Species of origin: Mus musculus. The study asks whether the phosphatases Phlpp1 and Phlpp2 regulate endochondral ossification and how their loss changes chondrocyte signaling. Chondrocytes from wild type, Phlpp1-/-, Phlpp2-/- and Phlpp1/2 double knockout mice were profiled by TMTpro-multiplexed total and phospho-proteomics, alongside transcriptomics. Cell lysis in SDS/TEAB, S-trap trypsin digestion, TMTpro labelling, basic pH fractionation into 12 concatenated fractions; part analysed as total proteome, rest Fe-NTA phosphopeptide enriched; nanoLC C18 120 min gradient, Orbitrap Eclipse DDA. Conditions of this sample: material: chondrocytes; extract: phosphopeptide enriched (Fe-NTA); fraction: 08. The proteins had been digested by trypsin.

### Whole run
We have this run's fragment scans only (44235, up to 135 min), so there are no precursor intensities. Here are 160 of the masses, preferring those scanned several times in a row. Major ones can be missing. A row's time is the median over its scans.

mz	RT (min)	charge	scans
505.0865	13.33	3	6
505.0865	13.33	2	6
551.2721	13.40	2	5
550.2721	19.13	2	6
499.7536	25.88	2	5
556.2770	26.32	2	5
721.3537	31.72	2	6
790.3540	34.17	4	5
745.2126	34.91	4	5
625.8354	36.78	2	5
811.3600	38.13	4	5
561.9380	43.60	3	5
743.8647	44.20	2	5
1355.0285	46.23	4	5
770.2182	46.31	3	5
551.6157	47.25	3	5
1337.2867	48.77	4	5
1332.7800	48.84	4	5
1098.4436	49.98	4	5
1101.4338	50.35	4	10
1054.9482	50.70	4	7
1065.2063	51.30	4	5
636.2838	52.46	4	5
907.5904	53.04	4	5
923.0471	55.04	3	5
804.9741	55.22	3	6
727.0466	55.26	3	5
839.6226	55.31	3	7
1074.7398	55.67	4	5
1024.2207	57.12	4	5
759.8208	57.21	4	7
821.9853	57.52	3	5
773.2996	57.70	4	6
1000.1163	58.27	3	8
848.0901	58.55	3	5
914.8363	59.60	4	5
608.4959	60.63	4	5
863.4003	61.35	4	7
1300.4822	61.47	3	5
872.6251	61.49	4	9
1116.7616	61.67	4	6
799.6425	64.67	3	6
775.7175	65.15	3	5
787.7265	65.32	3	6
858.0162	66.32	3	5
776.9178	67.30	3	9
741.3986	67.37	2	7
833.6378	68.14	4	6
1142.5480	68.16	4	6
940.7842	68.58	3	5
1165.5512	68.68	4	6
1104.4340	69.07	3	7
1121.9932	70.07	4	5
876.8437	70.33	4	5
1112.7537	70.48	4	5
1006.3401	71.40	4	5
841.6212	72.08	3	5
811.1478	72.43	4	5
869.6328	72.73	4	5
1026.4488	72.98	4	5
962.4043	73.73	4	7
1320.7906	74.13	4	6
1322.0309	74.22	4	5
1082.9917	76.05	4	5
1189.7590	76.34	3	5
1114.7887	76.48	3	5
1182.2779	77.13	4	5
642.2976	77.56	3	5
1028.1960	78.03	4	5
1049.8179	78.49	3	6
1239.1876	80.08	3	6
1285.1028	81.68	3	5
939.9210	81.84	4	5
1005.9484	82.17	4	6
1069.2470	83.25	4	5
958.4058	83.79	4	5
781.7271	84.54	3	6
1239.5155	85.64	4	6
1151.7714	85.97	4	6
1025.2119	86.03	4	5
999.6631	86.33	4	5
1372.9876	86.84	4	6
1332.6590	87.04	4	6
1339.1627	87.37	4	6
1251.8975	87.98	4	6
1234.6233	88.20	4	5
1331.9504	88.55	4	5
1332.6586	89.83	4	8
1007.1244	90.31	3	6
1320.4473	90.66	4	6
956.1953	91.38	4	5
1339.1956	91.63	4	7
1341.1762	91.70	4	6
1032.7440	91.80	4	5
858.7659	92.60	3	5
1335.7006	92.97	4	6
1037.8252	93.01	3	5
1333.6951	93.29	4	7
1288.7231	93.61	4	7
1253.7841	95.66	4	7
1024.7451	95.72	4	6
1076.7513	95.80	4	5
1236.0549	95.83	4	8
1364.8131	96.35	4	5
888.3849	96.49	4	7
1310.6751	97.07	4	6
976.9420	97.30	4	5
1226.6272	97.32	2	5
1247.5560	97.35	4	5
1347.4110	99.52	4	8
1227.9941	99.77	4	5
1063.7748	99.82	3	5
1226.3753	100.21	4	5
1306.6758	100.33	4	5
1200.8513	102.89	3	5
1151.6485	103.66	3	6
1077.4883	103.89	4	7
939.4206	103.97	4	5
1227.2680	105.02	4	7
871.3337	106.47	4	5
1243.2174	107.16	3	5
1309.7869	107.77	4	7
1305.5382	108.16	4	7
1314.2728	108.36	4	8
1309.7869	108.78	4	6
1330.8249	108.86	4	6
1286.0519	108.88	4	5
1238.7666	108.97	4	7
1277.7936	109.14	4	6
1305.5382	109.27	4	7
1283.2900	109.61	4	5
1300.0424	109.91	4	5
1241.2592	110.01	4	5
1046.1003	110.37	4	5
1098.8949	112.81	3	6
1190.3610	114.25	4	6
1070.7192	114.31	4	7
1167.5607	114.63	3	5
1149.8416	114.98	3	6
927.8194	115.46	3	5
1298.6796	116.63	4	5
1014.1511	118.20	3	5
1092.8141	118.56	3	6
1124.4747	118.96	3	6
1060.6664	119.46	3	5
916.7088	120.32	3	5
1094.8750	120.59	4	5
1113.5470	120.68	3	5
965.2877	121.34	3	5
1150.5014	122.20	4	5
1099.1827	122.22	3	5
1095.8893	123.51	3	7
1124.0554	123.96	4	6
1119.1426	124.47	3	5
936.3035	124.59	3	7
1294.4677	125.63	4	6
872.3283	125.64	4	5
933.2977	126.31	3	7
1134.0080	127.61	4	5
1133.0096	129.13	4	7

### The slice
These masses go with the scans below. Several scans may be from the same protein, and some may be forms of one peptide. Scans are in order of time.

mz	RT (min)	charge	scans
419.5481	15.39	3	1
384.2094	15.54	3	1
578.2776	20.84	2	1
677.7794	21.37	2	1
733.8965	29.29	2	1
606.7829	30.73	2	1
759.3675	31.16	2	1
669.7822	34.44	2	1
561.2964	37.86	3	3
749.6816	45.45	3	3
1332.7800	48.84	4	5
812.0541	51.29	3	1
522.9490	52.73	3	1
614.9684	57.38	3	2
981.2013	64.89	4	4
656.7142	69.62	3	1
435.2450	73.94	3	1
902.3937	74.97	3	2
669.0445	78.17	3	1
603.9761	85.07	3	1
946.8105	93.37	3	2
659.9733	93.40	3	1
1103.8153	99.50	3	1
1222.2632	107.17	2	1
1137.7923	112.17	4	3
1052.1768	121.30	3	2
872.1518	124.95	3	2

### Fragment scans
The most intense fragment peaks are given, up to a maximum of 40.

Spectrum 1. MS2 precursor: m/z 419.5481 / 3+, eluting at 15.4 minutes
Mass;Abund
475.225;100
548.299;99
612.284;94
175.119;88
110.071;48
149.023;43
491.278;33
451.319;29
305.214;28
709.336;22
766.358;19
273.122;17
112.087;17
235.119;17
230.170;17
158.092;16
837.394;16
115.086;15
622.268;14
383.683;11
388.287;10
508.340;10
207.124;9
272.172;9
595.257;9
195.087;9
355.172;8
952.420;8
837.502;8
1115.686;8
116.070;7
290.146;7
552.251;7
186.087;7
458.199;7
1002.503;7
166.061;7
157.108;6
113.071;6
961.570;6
Matches:
1) [TMTpro]-DAGPHGQDR [0.99]
Source protein: Reticulocalbin-3 (Rcn3, Q8BH97)
Annotated peaks: 110.071 immonium H; 112.087 immonium R-NH3; 157.108 y1-H2O; 158.092 y1-NH3; 175.119 y1; 186.087 internal GQ; 195.087 internal HG; 207.124 internal PH-CO; 235.119 internal PH; 273.122 y2-NH3; 290.146 y2; 305.214 tag ion; 355.172 y6²⁺; 383.683 y7²⁺; 458.199 y4-NH3; 475.225 y4; 491.278 b2; 548.299 b3; 595.257 y5-NH3; 612.284 y5; 709.336 y6; 766.358 y7; 837.394 y8

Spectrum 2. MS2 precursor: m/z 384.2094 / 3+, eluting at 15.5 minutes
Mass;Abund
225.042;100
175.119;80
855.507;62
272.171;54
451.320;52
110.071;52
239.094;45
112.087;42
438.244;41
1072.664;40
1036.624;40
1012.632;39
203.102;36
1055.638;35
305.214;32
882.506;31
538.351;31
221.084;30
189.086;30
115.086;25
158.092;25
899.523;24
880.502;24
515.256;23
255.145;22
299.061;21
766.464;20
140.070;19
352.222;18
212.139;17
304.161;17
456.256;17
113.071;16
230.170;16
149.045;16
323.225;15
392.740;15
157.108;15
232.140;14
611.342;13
Matches:
1) [TMTpro]-RADAEER [0.90]
Source protein: OTU domain-containing protein 4 (Otud4, B2RRE7)
Annotated peaks: 112.087 immonium R-NH3; 157.108 y1-H2O; 158.092 y1-NH3; 175.119 y1; 304.161 y2; 305.214 tag ion

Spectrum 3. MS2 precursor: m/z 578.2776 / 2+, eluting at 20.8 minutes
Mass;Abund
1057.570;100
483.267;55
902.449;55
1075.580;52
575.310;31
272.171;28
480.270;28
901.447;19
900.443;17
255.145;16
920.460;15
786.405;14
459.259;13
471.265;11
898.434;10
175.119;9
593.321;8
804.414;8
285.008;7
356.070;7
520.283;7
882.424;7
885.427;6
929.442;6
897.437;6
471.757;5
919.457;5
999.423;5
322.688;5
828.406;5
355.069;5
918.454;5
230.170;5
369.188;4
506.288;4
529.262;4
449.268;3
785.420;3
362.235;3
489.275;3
Matches:
1) [TMTpro]-GSGS[Phospho]PNPR [0.99]
Source protein: Methylenetetrahydrofolate reductase (NADPH) (Mthfr, Q9WU20)
Annotated peaks: 175.119 y1; 255.145 y2-NH3; 272.171 y2; 362.235 b1; 369.188 y3-NH3; 449.268 b2; 483.267 y4; 506.288 b3; 575.310 b4-H3PO4; 786.405 b6-H3PO4

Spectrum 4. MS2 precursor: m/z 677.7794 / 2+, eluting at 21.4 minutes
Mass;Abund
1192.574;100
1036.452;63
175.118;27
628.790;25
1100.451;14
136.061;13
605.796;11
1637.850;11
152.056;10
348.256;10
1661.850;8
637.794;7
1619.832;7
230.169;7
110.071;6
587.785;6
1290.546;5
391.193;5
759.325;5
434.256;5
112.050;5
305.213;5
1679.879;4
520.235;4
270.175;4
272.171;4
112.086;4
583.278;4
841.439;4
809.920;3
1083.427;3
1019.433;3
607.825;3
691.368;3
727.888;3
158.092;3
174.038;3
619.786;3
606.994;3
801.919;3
Matches:
1) [TMTpro]-ES[Phospho]M[Oxidation]SETDR [0.60]
2) [TMTpro]-ESM[Oxidation]S[Phospho]ETDR [0.35]
The site of the modification is ambiguous.
Source protein: Histone-lysine N-methyltransferase EHMT1 (Ehmt1, Q5DW34)
Annotated peaks for the first candidate: 112.086 immonium R-NH3; 158.092 y1-NH3; 175.118 y1; 305.213 tag ion; 391.193 y3; 434.256 b1; 520.235 y4; 628.790 parent-H3PO4²⁺

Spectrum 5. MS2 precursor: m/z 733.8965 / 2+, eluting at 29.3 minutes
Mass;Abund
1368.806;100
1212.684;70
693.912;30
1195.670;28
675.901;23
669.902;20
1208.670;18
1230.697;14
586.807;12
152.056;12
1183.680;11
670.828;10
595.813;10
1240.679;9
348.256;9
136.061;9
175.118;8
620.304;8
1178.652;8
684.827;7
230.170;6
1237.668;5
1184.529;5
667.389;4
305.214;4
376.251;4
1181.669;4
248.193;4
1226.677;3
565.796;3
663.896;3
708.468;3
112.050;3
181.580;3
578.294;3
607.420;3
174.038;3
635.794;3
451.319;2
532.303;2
Matches:
1) [TMTpro]-ASS[Phospho]ETK[TMTpro]R [0.40]
2) [TMTpro]-AS[Phospho]SETK[TMTpro]R [0.40]
The site of the modification is ambiguous.
Source protein: ADP-ribosylation factor-like protein 6-interacting protein 6 (Arl6ip6, Q8BH07)
Annotated peaks for the first candidate: 175.118 y1; 305.214 tag ion; 348.256 a1; 376.251 b1; 532.303 b3-H3PO4; 607.420 y2; 708.468 y3

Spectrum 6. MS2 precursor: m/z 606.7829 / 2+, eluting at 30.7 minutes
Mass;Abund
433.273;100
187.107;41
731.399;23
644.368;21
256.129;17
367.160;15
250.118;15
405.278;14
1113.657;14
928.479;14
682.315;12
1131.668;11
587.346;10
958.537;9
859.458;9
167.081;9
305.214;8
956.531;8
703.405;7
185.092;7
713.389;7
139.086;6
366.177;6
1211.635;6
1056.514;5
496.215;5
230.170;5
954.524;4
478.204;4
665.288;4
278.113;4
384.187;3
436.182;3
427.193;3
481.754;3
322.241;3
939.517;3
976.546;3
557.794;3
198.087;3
Matches:
1) [TMTpro]-QPGGSQS[Phospho]PA [0.99]
Source protein: Mitotic checkpoint serine/threonine-protein kinase BUB1 beta (Bub1b, Q9Z1S0)
Annotated peaks: 187.107 y2; 256.129 y3-H3PO4; 305.214 tag ion; 384.187 y4-H3PO4; 405.278 a1; 427.193 internal PGGSQ; 433.273 b1; 557.794 parent-H3PO4²⁺; 587.346 b3; 644.368 b4; 682.315 y8-H3PO4; 703.405 a5; 713.389 b5-H2O; 731.399 b5; 859.458 b6; 928.479 b7-H3PO4

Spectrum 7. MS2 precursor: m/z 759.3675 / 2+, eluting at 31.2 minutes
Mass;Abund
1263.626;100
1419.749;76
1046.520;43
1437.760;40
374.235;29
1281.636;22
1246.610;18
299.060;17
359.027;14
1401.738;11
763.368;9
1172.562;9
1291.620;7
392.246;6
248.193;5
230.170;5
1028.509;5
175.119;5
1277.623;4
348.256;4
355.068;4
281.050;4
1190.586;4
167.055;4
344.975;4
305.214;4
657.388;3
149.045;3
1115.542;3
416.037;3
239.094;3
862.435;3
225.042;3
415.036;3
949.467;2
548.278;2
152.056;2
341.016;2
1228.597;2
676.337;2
Matches:
1) [TMTpro]-S[Phospho]PSVSQSQASR [0.99]
Source protein: Activity-dependent neuroprotector homeobox protein (Adnp, Q9Z103)
Annotated peaks: 175.119 y1; 305.214 tag ion; 548.278 y5; 657.388 b4-H3PO4; 676.337 y6; 763.368 y7; 862.435 y8; 949.467 y9; 1028.509 y10-H2O; 1046.520 y10

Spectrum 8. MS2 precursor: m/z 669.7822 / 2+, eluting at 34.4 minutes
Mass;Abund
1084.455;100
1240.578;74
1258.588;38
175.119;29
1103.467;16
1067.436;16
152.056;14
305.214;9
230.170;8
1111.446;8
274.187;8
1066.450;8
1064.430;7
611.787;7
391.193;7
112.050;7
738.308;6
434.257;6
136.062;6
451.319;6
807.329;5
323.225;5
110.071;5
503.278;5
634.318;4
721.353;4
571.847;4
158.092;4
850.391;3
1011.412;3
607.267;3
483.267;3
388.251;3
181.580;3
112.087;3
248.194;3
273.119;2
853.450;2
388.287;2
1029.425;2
Matches:
1) [TMTpro]-ES[Phospho]MSETDR [0.99]
Source protein: Histone-lysine N-methyltransferase EHMT1 (Ehmt1, Q5DW34)
Annotated peaks: 112.087 immonium R-NH3; 158.092 y1-NH3; 175.119 y1; 273.119 y2-NH3; 305.214 tag ion; 391.193 y3; 434.257 b1; 503.278 b2-H3PO4; 607.267 y5; 634.318 b3-H3PO4; 721.353 b4-H3PO4; 738.308 y6; 807.329 y7-H3PO4; 850.391 b5-H3PO4

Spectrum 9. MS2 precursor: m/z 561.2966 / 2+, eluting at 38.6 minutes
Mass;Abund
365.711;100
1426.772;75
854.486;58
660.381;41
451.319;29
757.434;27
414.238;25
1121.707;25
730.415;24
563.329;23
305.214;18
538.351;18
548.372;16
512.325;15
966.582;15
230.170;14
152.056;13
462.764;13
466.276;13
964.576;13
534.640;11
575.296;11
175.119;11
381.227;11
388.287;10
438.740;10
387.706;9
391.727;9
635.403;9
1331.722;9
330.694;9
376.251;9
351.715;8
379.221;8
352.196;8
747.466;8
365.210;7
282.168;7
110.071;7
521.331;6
Matches: not identified

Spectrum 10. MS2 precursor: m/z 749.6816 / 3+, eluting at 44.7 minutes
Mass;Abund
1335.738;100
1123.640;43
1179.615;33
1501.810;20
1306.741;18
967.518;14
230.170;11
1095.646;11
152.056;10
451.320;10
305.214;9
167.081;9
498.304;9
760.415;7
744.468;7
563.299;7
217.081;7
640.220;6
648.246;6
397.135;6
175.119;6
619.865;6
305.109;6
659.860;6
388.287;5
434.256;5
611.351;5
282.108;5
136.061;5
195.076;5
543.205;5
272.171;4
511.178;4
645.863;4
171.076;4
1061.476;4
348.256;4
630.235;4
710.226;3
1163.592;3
Matches:
1) [TMTpro]-EEK[TMTpro]EPNPS[Phospho]PSDNES [0.75]
2) [TMTpro]-EEK[TMTpro]EPNPSPS[Phospho]DNES [0.10]
The site of the modification is ambiguous.
Source protein: Transmembrane protein 154 (Tmem154, Q8C4Q9)
Annotated peaks for the first candidate: 217.081 y2-H2O; 305.214 tag ion; 434.256 b1; 498.304 b3²⁺; 543.205 internal PSDNE; 563.299 b2; 611.351 b5²⁺; 630.235 y6-H2O; 648.246 y6; 659.860 b6-NH3²⁺; 1335.738 b6; 1501.810 b8-H3PO4

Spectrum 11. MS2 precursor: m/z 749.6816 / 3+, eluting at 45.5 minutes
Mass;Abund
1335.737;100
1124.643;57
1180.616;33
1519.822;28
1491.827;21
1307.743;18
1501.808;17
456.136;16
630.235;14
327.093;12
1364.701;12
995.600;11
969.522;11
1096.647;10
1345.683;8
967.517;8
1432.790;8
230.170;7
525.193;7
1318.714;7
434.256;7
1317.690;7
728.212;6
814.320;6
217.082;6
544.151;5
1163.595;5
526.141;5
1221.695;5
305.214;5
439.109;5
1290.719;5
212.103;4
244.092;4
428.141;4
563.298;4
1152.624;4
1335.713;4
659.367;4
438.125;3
Matches:
1) [TMTpro]-EEK[TMTpro]EPNPSPSDNES[Phospho] [0.85]
2) [TMTpro]-EEK[TMTpro]EPNPSPS[Phospho]DNES [0.15]
The site of the modification is ambiguous.
Source protein: Transmembrane protein 154 (Tmem154, Q8C4Q9)
Annotated peaks for the first candidate: 212.103 internal PN; 217.082 y2-H3PO4; 244.092 internal NE; 305.214 tag ion; 434.256 b1; 563.298 b2; 630.235 y6-H3PO4; 659.367 b6-H2O²⁺; 728.212 y6; 814.320 y8-H3PO4; 995.600 b3; 1096.647 a4; 1124.643 b4; 1221.695 b5; 1307.743 a6; 1318.714 b6-NH3; 1335.737 b6; 1432.790 b7; 1491.827 a8; 1501.808 b8-H2O; 1519.822 b8

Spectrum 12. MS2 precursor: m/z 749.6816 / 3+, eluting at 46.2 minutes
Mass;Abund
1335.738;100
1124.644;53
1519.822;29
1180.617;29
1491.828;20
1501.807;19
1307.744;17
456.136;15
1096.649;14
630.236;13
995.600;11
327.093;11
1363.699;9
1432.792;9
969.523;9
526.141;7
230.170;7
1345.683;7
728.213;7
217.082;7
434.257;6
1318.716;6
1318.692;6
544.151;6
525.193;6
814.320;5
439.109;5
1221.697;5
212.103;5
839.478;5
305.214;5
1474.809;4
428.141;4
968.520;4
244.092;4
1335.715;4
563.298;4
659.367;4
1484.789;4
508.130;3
Same precursor as scan 11. The peaks in common include scan 11's b2, b3, b4, b5, b6, b7, b8 and y6.
Matches:
1) [TMTpro]-EEK[TMTpro]EPNPSPSDNES[Phospho] [0.90]
2) [TMTpro]-EEK[TMTpro]EPNPSPS[Phospho]DNES [0.10]
The site of the modification is ambiguous.
Source protein: Transmembrane protein 154 (Tmem154, Q8C4Q9)
Annotated peaks for the first candidate: 212.103 internal PN; 217.082 y2-H3PO4; 244.092 internal NE; 305.214 tag ion; 434.257 b1; 563.298 b2; 630.236 y6-H3PO4; 659.367 b6-H2O²⁺; 728.213 y6; 814.320 y8-H3PO4; 995.600 b3; 1096.649 a4; 1124.644 b4; 1221.697 b5; 1307.744 a6; 1318.716 b6-NH3; 1335.738 b6; 1432.792 b7; 1491.828 a8; 1501.807 b8-H2O; 1519.822 b8

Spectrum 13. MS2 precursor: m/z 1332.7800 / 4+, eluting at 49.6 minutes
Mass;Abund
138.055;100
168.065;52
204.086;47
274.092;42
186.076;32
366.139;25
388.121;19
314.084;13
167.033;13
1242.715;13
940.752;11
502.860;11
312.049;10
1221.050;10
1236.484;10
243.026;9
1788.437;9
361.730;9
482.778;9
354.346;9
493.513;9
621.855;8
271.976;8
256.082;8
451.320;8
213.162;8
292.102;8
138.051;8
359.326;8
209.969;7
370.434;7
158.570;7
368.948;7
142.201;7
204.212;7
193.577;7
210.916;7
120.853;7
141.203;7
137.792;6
Matches: no confident match

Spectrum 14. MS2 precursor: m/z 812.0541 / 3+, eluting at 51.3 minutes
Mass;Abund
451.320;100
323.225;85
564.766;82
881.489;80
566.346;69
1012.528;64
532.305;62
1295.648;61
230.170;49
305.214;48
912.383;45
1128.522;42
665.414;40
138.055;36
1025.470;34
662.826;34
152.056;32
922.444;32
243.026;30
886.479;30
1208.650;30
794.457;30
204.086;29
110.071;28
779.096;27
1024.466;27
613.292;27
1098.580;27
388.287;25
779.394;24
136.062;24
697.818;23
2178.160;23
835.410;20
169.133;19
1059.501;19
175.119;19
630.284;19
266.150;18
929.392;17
Matches:
1) [TMTpro]-NEESASHS[Phospho]PVMSEVDK[TMTpro] [0.99]
Source protein: BLOC-2 complex member HPS5 (Hps5, P59438)
Annotated peaks: 110.071 immonium H; 305.214 tag ion; 451.320 y1; 564.766 b8-H3PO4²⁺; 566.346 y2; 613.292 b9-H3PO4²⁺; 662.826 b10-H3PO4²⁺; 665.414 y3; 779.394 parent-H3PO4³⁺; 794.457 y4; 835.410 b5; 881.489 y5; 922.444 b6; 1012.528 y6; 1059.501 b7; 1128.522 b8-H3PO4; 1208.650 y8

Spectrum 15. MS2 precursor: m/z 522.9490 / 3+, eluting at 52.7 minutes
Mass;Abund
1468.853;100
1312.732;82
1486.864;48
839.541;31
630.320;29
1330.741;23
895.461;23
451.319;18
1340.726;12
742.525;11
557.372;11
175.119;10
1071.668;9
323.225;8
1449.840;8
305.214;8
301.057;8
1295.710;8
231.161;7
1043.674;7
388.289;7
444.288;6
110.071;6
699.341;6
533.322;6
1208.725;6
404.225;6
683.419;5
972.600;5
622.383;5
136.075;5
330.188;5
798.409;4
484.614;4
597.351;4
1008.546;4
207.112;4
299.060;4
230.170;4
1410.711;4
Matches:
1) [TMTpro]-RIPVS[Phospho]PEQTR [0.99]
Source protein: Actin-related protein 8 (Actr8, Q8R2S9)
Annotated peaks: 175.119 y1; 231.161 b1²⁺; 305.214 tag ion; 404.225 y3; 533.322 b7-H3PO4²⁺; 557.372 b2-NH3; 597.351 b8-H3PO4²⁺; 630.320 y5; 699.341 y6-H3PO4; 798.409 y7-H3PO4; 839.541 b5-H3PO4; 895.461 y8-H3PO4; 1008.546 y9-H3PO4

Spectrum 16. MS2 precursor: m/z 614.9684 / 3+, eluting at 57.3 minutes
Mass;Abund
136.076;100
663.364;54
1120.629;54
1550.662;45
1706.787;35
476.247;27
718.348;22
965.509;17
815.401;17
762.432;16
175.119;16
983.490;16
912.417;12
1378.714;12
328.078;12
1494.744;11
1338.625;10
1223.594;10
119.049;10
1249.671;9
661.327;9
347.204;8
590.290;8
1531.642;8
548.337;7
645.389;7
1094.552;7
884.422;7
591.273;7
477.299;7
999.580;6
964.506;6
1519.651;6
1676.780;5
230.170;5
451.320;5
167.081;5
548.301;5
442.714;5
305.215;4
Matches:
1) [TMTpro]-TAADVVS[Phospho]PGANSVDR [0.99]
Source protein: OTU domain-containing protein 4 (Otud4, B2RRE7)
Annotated peaks: 175.119 y1; 305.215 tag ion; 442.714 y9-H3PO4²⁺; 476.247 y4; 477.299 b2; 548.337 b3; 590.290 y5; 661.327 y6; 663.364 b4; 718.348 y7; 762.432 b5; 815.401 y8; 884.422 y9-H3PO4; 983.490 y10-H3PO4

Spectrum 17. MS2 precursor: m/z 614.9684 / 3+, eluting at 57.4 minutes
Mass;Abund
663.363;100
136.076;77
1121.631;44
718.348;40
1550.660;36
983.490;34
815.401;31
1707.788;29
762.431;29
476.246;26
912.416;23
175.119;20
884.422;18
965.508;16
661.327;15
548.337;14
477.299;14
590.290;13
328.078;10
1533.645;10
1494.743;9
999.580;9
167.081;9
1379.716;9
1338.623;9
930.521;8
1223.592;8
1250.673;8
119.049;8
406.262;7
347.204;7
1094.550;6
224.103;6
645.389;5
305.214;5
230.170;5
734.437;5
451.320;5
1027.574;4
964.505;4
The same precursor as scan 16 and at about the same time. Recurring here: scan 16's b4, b5, y1, y4, y5, y6, y7 and y8.
Matches:
1) [TMTpro]-TAADVVS[Phospho]PGANSVDR [0.99]
Source protein: OTU domain-containing protein 4 (Otud4, B2RRE7)
Annotated peaks: 175.119 y1; 305.214 tag ion; 406.262 b1; 476.246 y4; 477.299 b2; 548.337 b3; 590.290 y5; 661.327 y6; 663.363 b4; 718.348 y7; 734.437 a5; 762.431 b5; 815.401 y8; 884.422 y9-H3PO4; 930.521 b7-H3PO4; 983.490 y10-H3PO4; 1027.574 b8-H3PO4

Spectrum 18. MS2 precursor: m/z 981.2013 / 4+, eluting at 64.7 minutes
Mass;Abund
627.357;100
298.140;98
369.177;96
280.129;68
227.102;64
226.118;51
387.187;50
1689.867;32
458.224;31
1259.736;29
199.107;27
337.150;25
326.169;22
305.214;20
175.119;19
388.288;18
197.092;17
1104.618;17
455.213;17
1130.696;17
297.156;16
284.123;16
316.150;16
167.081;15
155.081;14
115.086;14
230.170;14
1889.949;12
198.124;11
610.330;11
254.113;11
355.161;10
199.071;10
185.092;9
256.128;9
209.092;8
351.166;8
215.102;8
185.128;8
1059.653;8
Matches:
1) [Acetyl]-ATTAASSAS[Phospho]EPEVEPQAGPEAEGEEDEAK[TMTpro]PAGVQR [0.50]
2) [Acetyl]-ATTAASS[Phospho]ASEPEVEPQAGPEAEGEEDEAK[TMTpro]PAGVQR [0.30]
3) [Acetyl]-ATTAAS[Phospho]SASEPEVEPQAGPEAEGEEDEAK[TMTpro]PAGVQR [0.10]
The site of the modification is ambiguous.
Source protein: Spliceosome associated factor 3, U4/U6 recycling protein (Sart3, Q9JLI8)
Annotated peaks for the first candidate: 155.081 internal GP; 175.119 y1; 197.092 b2-H2O; 198.124 internal PQ-CO; 199.107 internal EP-CO; 209.092 internal EP-H2O; 215.102 b2; 226.118 internal PQ; 227.102 internal EP; 284.123 internal GPE; 297.156 internal PQA; 298.140 b3-H2O; 305.214 tag ion; 316.150 b3; 326.169 internal PEV; 337.150 internal EPQ-H2O; 355.161 internal EPQ; 369.177 b4-H2O; 387.187 b4; 455.213 internal EPEV; 458.224 b5; 610.330 y6-NH3; 627.357 y6; 1059.653 y7; 1130.696 y8; 1259.736 y9; 1689.867 y13; 1889.949 y15

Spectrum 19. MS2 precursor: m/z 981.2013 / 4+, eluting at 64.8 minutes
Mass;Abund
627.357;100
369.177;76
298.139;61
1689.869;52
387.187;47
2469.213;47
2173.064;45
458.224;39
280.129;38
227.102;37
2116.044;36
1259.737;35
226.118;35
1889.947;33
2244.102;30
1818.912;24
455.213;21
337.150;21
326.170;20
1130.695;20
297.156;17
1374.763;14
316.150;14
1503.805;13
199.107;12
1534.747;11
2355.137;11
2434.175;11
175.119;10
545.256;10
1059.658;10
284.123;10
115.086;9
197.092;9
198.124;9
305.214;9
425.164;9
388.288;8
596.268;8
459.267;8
Matches:
1) [Acetyl]-ATTAASSAS[Phospho]EPEVEPQAGPEAEGEEDEAK[TMTpro]PAGVQR [0.70]
2) [Acetyl]-ATTAASS[Phospho]ASEPEVEPQAGPEAEGEEDEAK[TMTpro]PAGVQR [0.30]
The site of the modification is ambiguous.
Source protein: Spliceosome associated factor 3, U4/U6 recycling protein (Sart3, Q9JLI8)
Annotated peaks for the first candidate: 175.119 y1; 197.092 b2-H2O; 198.124 internal PQ-CO; 199.107 internal EP-CO; 226.118 internal PQ; 227.102 internal EP; 284.123 internal GPE; 297.156 internal PQA; 298.139 b3-H2O; 305.214 tag ion; 316.150 b3; 326.170 internal PEV; 369.177 b4-H2O; 387.187 b4; 455.213 internal EPEV; 458.224 b5; 459.267 y4; 545.256 b6; 627.357 y6; 1059.658 y7; 1130.695 y8; 1259.737 y9; 1374.763 y10; 1503.805 y11; 1689.869 y13; 1818.912 y14; 1889.947 y15; 2116.044 y17; 2173.064 y18; 2244.102 y19; 2355.137 y20-NH3; 2469.213 y21

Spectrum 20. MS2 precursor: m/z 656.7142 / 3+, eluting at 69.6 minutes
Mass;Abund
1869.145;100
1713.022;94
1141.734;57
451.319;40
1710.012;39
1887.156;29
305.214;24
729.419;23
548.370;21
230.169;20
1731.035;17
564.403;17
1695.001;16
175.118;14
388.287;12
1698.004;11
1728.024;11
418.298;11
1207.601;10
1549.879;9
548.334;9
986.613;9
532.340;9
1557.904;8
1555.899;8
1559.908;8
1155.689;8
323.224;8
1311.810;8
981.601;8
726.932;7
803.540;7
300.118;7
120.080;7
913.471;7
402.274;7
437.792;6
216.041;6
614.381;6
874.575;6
Matches:
1) [TMTpro]-LNQS[Phospho]PGLAPVK[TMTpro]R [0.99]
Source protein: Activity-dependent neuroprotector homeobox protein (Adnp, Q9Z103)
Annotated peaks: 175.118 y1; 305.214 tag ion; 402.274 y4²⁺; 418.298 b1; 437.792 y5²⁺; 532.340 b2; 726.932 y11-H3PO4²⁺; 729.419 b4-H3PO4; 803.540 y4; 874.575 y5; 1141.734 y8

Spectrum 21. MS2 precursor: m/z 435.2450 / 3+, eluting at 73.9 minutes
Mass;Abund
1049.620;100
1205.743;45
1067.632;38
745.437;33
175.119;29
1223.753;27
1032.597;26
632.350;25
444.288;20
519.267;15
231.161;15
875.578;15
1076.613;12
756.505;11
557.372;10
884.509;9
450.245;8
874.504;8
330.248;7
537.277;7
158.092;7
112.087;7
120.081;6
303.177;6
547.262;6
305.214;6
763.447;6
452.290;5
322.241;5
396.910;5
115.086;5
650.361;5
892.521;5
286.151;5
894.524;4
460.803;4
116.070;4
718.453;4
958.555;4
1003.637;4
Matches:
1) [TMTpro]-RLLS[Phospho]FQR [0.98]
Source protein: High affinity 3',5'-cyclic-AMP phosphodiesterase 7A (Pde7a, P70453) (or a close relative)
Annotated peaks: 112.087 immonium R-NH3; 120.081 immonium F; 158.092 y1-NH3; 175.119 y1; 231.161 b1²⁺; 286.151 y2-NH3; 303.177 y2; 305.214 tag ion; 450.245 y3; 452.290 b5-H3PO4²⁺; 519.267 y4-H3PO4; 557.372 b2-NH3; 632.350 y5-H3PO4; 745.437 y6-H3PO4; 756.505 b4-H3PO4

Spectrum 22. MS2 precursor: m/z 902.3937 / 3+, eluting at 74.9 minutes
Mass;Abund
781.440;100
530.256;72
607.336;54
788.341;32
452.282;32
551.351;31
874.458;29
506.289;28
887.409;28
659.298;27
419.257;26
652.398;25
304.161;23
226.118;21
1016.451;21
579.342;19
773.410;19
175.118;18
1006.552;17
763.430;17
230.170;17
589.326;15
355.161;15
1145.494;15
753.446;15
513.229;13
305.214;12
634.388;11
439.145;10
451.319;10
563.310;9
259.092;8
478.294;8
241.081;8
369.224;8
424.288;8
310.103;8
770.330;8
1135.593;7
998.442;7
Matches:
1) [TMTpro]-FVTEPQEES[Phospho]EEEVEEPEER [0.99]
Source protein: Ras GTPase-activating protein-binding protein 1 (G3bp1, P97855)
Annotated peaks: 175.118 y1; 226.118 internal PQ; 241.081 internal EE-H2O; 259.092 internal EE; 304.161 y2; 305.214 tag ion; 355.161 internal EPQ; 424.288 a1; 452.282 b1; 513.229 y4-NH3; 530.256 y4; 551.351 b2; 634.388 b3-H2O; 652.398 b3; 659.298 y5; 753.446 a4; 763.430 b4-H2O; 770.330 y6-H2O; 781.440 b4; 788.341 y6; 887.409 y7; 998.442 y8-H2O; 1006.552 b6; 1016.451 y8; 1135.593 b7; 1145.494 y9

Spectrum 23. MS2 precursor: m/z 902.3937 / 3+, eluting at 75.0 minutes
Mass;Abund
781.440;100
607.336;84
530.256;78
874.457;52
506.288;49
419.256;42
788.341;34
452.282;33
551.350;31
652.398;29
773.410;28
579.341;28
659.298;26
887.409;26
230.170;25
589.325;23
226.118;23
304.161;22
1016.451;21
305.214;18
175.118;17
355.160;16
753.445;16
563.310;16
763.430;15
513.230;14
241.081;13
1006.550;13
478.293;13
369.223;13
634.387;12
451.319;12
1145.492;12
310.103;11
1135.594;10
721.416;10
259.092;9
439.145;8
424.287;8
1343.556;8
The same precursor as scan 22 and at about the same time. Shared peaks include scan 22's y1, y2, y4, y5, y6, y7, y8 and y9.
Matches:
1) [TMTpro]-FVTEPQEES[Phospho]EEEVEEPEER [0.99]
Source protein: Ras GTPase-activating protein-binding protein 1 (G3bp1, P97855)
Annotated peaks: 175.118 y1; 226.118 internal PQ; 241.081 internal EE-H2O; 259.092 internal EE; 304.161 y2; 305.214 tag ion; 355.160 internal EPQ; 424.287 a1; 452.282 b1; 513.230 y4-NH3; 530.256 y4; 551.350 b2; 634.387 b3-H2O; 652.398 b3; 659.298 y5; 753.445 a4; 763.430 b4-H2O; 781.440 b4; 788.341 y6; 887.409 y7; 1006.550 b6; 1016.451 y8; 1135.594 b7; 1145.492 y9; 1343.556 y11-H3PO4

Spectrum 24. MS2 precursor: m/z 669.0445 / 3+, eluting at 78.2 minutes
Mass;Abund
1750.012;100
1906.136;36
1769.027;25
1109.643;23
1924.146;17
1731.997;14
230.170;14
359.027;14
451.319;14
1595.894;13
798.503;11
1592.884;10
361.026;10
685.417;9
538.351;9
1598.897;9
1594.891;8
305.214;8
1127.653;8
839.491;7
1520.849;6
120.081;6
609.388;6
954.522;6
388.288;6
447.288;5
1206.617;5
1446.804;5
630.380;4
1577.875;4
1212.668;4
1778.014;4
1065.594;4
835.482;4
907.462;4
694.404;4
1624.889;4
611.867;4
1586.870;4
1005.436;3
Matches:
1) [TMTpro]-SK[TMTpro]S[Phospho]TDIFSK[TMTpro] [0.55]
2) [TMTpro]-S[Phospho]K[TMTpro]STDIFSK[TMTpro] [0.40]
The site of the modification is ambiguous.
Source protein: Protein NEDD1 (Nedd1, P33215)
Annotated peaks for the first candidate: 120.081 immonium F; 305.214 tag ion; 447.288 b3-H3PO4²⁺; 451.319 y1; 538.351 y2; 611.867 b6-H3PO4²⁺; 685.417 y3; 798.503 y4; 1109.643 b5-H3PO4; 1595.894 y8-H2O

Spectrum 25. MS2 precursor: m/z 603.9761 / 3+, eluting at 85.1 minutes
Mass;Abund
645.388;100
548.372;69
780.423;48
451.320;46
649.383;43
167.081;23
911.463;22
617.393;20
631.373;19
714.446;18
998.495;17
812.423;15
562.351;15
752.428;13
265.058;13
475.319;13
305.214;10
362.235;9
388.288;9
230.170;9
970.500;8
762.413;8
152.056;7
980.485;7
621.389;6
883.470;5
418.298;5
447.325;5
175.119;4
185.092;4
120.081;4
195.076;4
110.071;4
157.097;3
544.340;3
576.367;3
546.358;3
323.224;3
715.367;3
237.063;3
Matches:
1) [TMTpro]-GLSSMMSPS[Phospho]PK[TMTpro] [0.99]
Source protein: Claspin (Clspn, Q80YR7)
Annotated peaks: 157.097 internal SP-CO; 167.081 internal SP-H2O; 185.092 internal SP; 237.063 internal PS[Phospho]-CO; 265.058 internal PS[Phospho]; 305.214 tag ion; 362.235 b1; 447.325 a2; 451.320 y1; 475.319 b2; 544.340 b3-H2O; 548.372 y2; 562.351 b3; 617.393 y3-H3PO4; 621.389 a4; 631.373 b4-H2O; 649.383 b4; 714.446 y4-H3PO4; 715.367 y3; 752.428 a5; 762.413 b5-H2O; 780.423 b5; 812.423 y4; 883.470 a6; 911.463 b6; 970.500 a7; 980.485 b7-H2O; 998.495 b7

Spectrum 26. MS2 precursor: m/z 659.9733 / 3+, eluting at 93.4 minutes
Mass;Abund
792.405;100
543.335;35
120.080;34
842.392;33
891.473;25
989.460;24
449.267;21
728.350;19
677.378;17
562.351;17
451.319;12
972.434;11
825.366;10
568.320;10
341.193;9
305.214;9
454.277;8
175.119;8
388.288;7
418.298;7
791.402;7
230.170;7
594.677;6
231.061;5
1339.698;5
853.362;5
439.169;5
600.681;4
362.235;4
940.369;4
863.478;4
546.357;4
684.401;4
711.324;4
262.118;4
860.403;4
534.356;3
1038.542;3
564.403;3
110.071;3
Matches:
1) [TMTpro]-GSIDDVFNC[Carbamidomethyl]NLS[Phospho]PR [0.99]
Source protein: Mesenteric estrogen-dependent adipogenesis protein (Medag, Q14BA6)
Annotated peaks: 120.080 immonium F; 175.119 y1; 231.061 internal DD; 262.118 internal FN; 305.214 tag ion; 341.193 y3-H3PO4; 362.235 b1; 439.169 y3; 449.267 b2; 454.277 y4-H3PO4; 534.356 a3; 562.351 b3; 568.320 y5-H3PO4; 677.378 b4; 728.350 y6-H3PO4; 792.405 b5; 842.392 y7-H3PO4; 863.478 a6; 891.473 b6; 940.369 y7; 989.460 y8-H3PO4; 1038.542 b7

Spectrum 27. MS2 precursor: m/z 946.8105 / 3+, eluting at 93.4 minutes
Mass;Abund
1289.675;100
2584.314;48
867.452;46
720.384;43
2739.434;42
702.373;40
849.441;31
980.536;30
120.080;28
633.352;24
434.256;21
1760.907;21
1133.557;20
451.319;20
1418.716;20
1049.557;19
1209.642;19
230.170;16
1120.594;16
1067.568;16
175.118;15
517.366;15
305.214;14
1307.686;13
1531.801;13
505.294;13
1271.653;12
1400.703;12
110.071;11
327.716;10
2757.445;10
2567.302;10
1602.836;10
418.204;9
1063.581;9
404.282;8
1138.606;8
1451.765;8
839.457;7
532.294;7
Matches:
1) [TMTpro]-EAQSFISAAIEPESGK[TMTpro]S[Phospho]NER [0.60]
2) [TMTpro]-EAQSFISAAIEPES[Phospho]GK[TMTpro]SNER [0.40]
The site of the modification is ambiguous.
Source protein: Splicing regulatory glutamine/lysine-rich protein 1 (Srek1, Q8BZX4)
Annotated peaks for the first candidate: 120.080 immonium F; 175.118 y1; 305.214 tag ion; 418.204 y3; 434.256 b1; 505.294 b2; 532.294 y7-H3PO4²⁺; 633.352 b3; 702.373 b4-H2O; 720.384 b4; 839.457 a5; 849.441 b5-H2O; 867.452 b5; 980.536 b6; 1049.557 b7-H2O; 1063.581 y7-H3PO4; 1067.568 b7; 1120.594 b8-H2O; 1138.606 b8; 1209.642 b9; 1289.675 y9-H3PO4; 1418.716 y10-H3PO4; 1451.765 b11; 1531.801 b12-NH3; 1602.836 y12-H3PO4; 1760.907 y14-H3PO4

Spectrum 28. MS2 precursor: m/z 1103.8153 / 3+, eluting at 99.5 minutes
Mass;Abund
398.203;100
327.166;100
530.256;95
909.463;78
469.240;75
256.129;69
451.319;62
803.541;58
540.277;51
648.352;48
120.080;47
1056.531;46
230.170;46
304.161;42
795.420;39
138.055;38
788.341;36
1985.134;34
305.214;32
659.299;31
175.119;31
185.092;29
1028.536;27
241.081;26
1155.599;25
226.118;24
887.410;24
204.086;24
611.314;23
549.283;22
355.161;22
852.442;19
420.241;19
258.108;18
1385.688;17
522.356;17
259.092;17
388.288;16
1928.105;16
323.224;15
Relative to scan 22, the neutral mass is about 604.26 Da heavier. Shared peaks include scan 22's y1, y2, y4, y5, y6 and y7. Moved by the same mass: scan 22's b1 to 1056.531 (b7 here), b2 to 1155.599 (b8 here), b4 to 1385.688 (b10 here).
Matches:
1) [TMTpro]-DEVFGGFVTEPQEES[Phospho]EEEVEEPEER [0.95]
Source protein: Ras GTPase-activating protein-binding protein 1 (G3bp1, P97855)
Annotated peaks: 120.080 immonium F; 175.119 y1; 304.161 y2; 305.214 tag ion; 355.161 internal EPQ; 420.241 b1; 530.256 y4; 549.283 b2; 648.352 b3; 659.299 y5; 788.341 y6; 795.420 b4; 852.442 b5; 887.410 y7; 909.463 b6; 1028.536 a7; 1056.531 b7; 1155.599 b8; 1385.688 b10

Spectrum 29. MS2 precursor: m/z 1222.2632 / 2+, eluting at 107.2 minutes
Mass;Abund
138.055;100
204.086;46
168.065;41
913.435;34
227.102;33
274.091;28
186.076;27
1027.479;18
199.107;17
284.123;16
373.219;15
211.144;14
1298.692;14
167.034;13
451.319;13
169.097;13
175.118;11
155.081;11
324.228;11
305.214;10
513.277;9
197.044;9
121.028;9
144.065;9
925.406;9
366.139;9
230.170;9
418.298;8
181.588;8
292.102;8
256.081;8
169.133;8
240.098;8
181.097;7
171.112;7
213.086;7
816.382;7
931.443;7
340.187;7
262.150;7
Matches: none found

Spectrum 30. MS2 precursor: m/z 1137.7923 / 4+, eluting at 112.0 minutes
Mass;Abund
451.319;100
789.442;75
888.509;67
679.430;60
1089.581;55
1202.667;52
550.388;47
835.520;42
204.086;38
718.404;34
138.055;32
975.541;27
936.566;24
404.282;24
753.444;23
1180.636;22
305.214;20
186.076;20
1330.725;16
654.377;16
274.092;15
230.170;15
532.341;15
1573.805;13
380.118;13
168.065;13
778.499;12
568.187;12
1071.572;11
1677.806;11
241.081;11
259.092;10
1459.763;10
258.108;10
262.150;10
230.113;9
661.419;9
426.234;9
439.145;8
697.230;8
Matches:
1) [TMTpro]-EAALEEAELESLDPM[Oxidation]TPGPY[Phospho]TPQPPDLYDNNTSLSVSR picked at isotope +1 [0.25]
2) [TMTpro]-IC[Carbamidomethyl]PTDGTQTM[Oxidation]DGFC[Carbamidomethyl]SRSQHSSSTSHWRQEVVDVK[TMTpro] [0.20]
3) [TMTpro]-EAALEEAELESLDPM[Oxidation]TPGPYTPQPPDLY[Phospho]DNNTSLSVSR picked at isotope +1 [0.15]
Source protein: Transcription initiation factor TFIID subunit 1 (Taf1, Q80UV9), if the peptide is right
Annotated peaks for the first candidate: 262.150 y2; 305.214 tag ion; 1677.806 y15

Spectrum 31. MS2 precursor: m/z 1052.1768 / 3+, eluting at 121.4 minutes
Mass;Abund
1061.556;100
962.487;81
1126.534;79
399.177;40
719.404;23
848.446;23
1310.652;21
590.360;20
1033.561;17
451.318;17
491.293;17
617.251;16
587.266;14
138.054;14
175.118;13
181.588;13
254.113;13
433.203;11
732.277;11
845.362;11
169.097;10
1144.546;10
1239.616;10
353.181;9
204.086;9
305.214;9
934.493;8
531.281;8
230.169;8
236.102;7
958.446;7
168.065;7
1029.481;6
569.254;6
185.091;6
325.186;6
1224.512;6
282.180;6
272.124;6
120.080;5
Matches:
1) [TMTpro]-WVEENVPSSVTDVALPALLDS[Phospho]DEER [0.99]
Source protein: Transmembrane protein 87A (Tmem87a, Q8BXN9)
Annotated peaks: 169.097 internal PA; 175.118 y1; 185.091 internal PS; 254.113 internal PSS-H2O; 272.124 internal PSS; 282.180 internal ALP; 305.214 tag ion; 433.203 y3; 491.293 b1; 587.266 internal PSSVTD; 590.360 b2; 617.251 y5-H3PO4; 719.404 b3; 732.277 y6-H3PO4; 845.362 y7-H3PO4; 848.446 b4; 934.493 a5; 958.446 y8-H3PO4; 962.487 b5; 1029.481 y9-H3PO4; 1033.561 a6; 1061.556 b6; 1126.534 y10-H3PO4; 1224.512 y10; 1239.616 y11-H3PO4; 1310.652 y12-H3PO4

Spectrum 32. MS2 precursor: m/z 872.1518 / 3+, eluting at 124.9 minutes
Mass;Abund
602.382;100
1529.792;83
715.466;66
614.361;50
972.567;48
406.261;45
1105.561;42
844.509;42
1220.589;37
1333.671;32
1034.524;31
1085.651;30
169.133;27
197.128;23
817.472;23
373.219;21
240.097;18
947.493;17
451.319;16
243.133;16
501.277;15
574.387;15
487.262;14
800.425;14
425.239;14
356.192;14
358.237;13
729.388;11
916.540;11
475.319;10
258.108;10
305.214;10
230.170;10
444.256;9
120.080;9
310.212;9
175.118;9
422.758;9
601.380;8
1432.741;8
Matches:
1) [TMTpro]-TPVLEQLPVLDASFADLGAPTR [0.99]
Source protein: Collagen alpha-2(XI) chain (Col11a2, Q64739)
Annotated peaks: 120.080 immonium F; 169.133 internal PV-CO; 175.118 y1; 197.128 internal PV; 240.097 internal EQ-H2O; 243.133 internal LE; 258.108 internal EQ; 305.214 tag ion; 310.212 internal PVL; 356.192 y3-NH3; 373.219 y3; 406.261 b1; 425.239 internal PVLD; 444.256 y4; 475.319 a2; 501.277 y5; 574.387 a3; 602.382 b3; 614.361 y6; 715.466 b4; 729.388 y7; 800.425 y8; 844.509 b5; 947.493 y9; 972.567 b6; 1034.524 y10; 1085.651 b7; 1105.561 y11; 1220.589 y12; 1333.671 y13; 1432.741 y14; 1529.792 y15

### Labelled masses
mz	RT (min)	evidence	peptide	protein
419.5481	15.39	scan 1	[TMTpro]-DAGPHGQDR	Rcn3
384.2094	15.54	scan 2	[TMTpro]-RADAEER	Otud4
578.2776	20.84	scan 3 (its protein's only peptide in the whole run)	[TMTpro]-GSGS[Phospho]PNPR	Mthfr (rests on one peptide)
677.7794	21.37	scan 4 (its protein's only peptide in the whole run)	[TMTpro]-ES[Phospho]M[Oxidation]SETDR (site uncertain)	Ehmt1 (rests on one peptide)
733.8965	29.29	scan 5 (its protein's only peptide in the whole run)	[TMTpro]-ASS[Phospho]ETK[TMTpro]R (site uncertain)	Arl6ip6 (rests on one peptide)
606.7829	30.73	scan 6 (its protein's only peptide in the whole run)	[TMTpro]-QPGGSQS[Phospho]PA	Bub1b (rests on one peptide)
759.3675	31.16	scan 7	[TMTpro]-S[Phospho]PSVSQSQASR	Adnp
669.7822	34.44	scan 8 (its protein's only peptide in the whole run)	[TMTpro]-ES[Phospho]MSETDR	Ehmt1 (rests on one peptide)
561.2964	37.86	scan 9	unknown	-
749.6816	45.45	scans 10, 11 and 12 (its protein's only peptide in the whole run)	[TMTpro]-EEK[TMTpro]EPNPSPSDNES[Phospho] (site uncertain)	Tmem154 (rests on one peptide)
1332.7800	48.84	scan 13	unknown	-
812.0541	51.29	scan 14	[TMTpro]-NEESASHS[Phospho]PVMSEVDK[TMTpro]	Hps5
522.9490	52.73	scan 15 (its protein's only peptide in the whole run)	[TMTpro]-RIPVS[Phospho]PEQTR	Actr8 (rests on one peptide)
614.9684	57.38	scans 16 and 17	[TMTpro]-TAADVVS[Phospho]PGANSVDR	Otud4
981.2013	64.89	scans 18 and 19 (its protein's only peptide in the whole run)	[Acetyl]-ATTAASSAS[Phospho]EPEVEPQAGPEAEGEEDEAK[TMTpro]PAGVQR (site uncertain)	Sart3 (rests on one peptide)
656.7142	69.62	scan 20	[TMTpro]-LNQS[Phospho]PGLAPVK[TMTpro]R	Adnp
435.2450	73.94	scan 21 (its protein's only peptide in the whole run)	[TMTpro]-RLLS[Phospho]FQR	Pde7a (or a close relative) (rests on one peptide)
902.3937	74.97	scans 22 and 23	[TMTpro]-FVTEPQEES[Phospho]EEEVEEPEER	G3bp1
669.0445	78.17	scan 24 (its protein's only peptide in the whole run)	[TMTpro]-SK[TMTpro]S[Phospho]TDIFSK[TMTpro] (site uncertain)	Nedd1 (rests on one peptide)
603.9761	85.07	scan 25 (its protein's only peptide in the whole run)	[TMTpro]-GLSSMMSPS[Phospho]PK[TMTpro]	Clspn (rests on one peptide)
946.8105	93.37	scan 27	[TMTpro]-EAQSFISAAIEPESGK[TMTpro]S[Phospho]NER (site uncertain)	Srek1
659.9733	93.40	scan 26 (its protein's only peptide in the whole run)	[TMTpro]-GSIDDVFNC[Carbamidomethyl]NLS[Phospho]PR	Medag (rests on one peptide)
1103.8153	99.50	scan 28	[TMTpro]-DEVFGGFVTEPQEES[Phospho]EEEVEEPEER	G3bp1
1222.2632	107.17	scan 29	unknown	-
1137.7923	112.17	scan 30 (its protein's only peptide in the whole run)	[TMTpro]-EAALEEAELESLDPM[Oxidation]TPGPY[Phospho]TPQPPDLYDNNTSLSVSR picked at isotope +1 (only a guess)	Taf1, if the peptide is right (rests on one peptide)
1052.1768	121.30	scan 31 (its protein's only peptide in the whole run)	[TMTpro]-WVEENVPSSVTDVALPALLDS[Phospho]DEER	Tmem87a (rests on one peptide)
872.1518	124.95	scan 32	[TMTpro]-TPVLEQLPVLDASFADLGAPTR	Col11a2

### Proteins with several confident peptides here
- Scans 2, 16 and 17: 2 peptides of OTU domain-containing protein 4 (Otud4, B2RRE7). These scans cover residues 505-511 and 994-1008 of its 1107 residues.
- Scans 7 and 20: 2 peptides of Activity-dependent neuroprotector homeobox protein (Adnp, Q9Z103). These scans cover residues 408-418 and 705-716 of its 1108 residues.
- Scans 22, 23 and 28: 2 peptides of Ras GTPase-activating protein-binding protein 1 (G3bp1, P97855). These scans cover residues 135-159 of its 465 residues.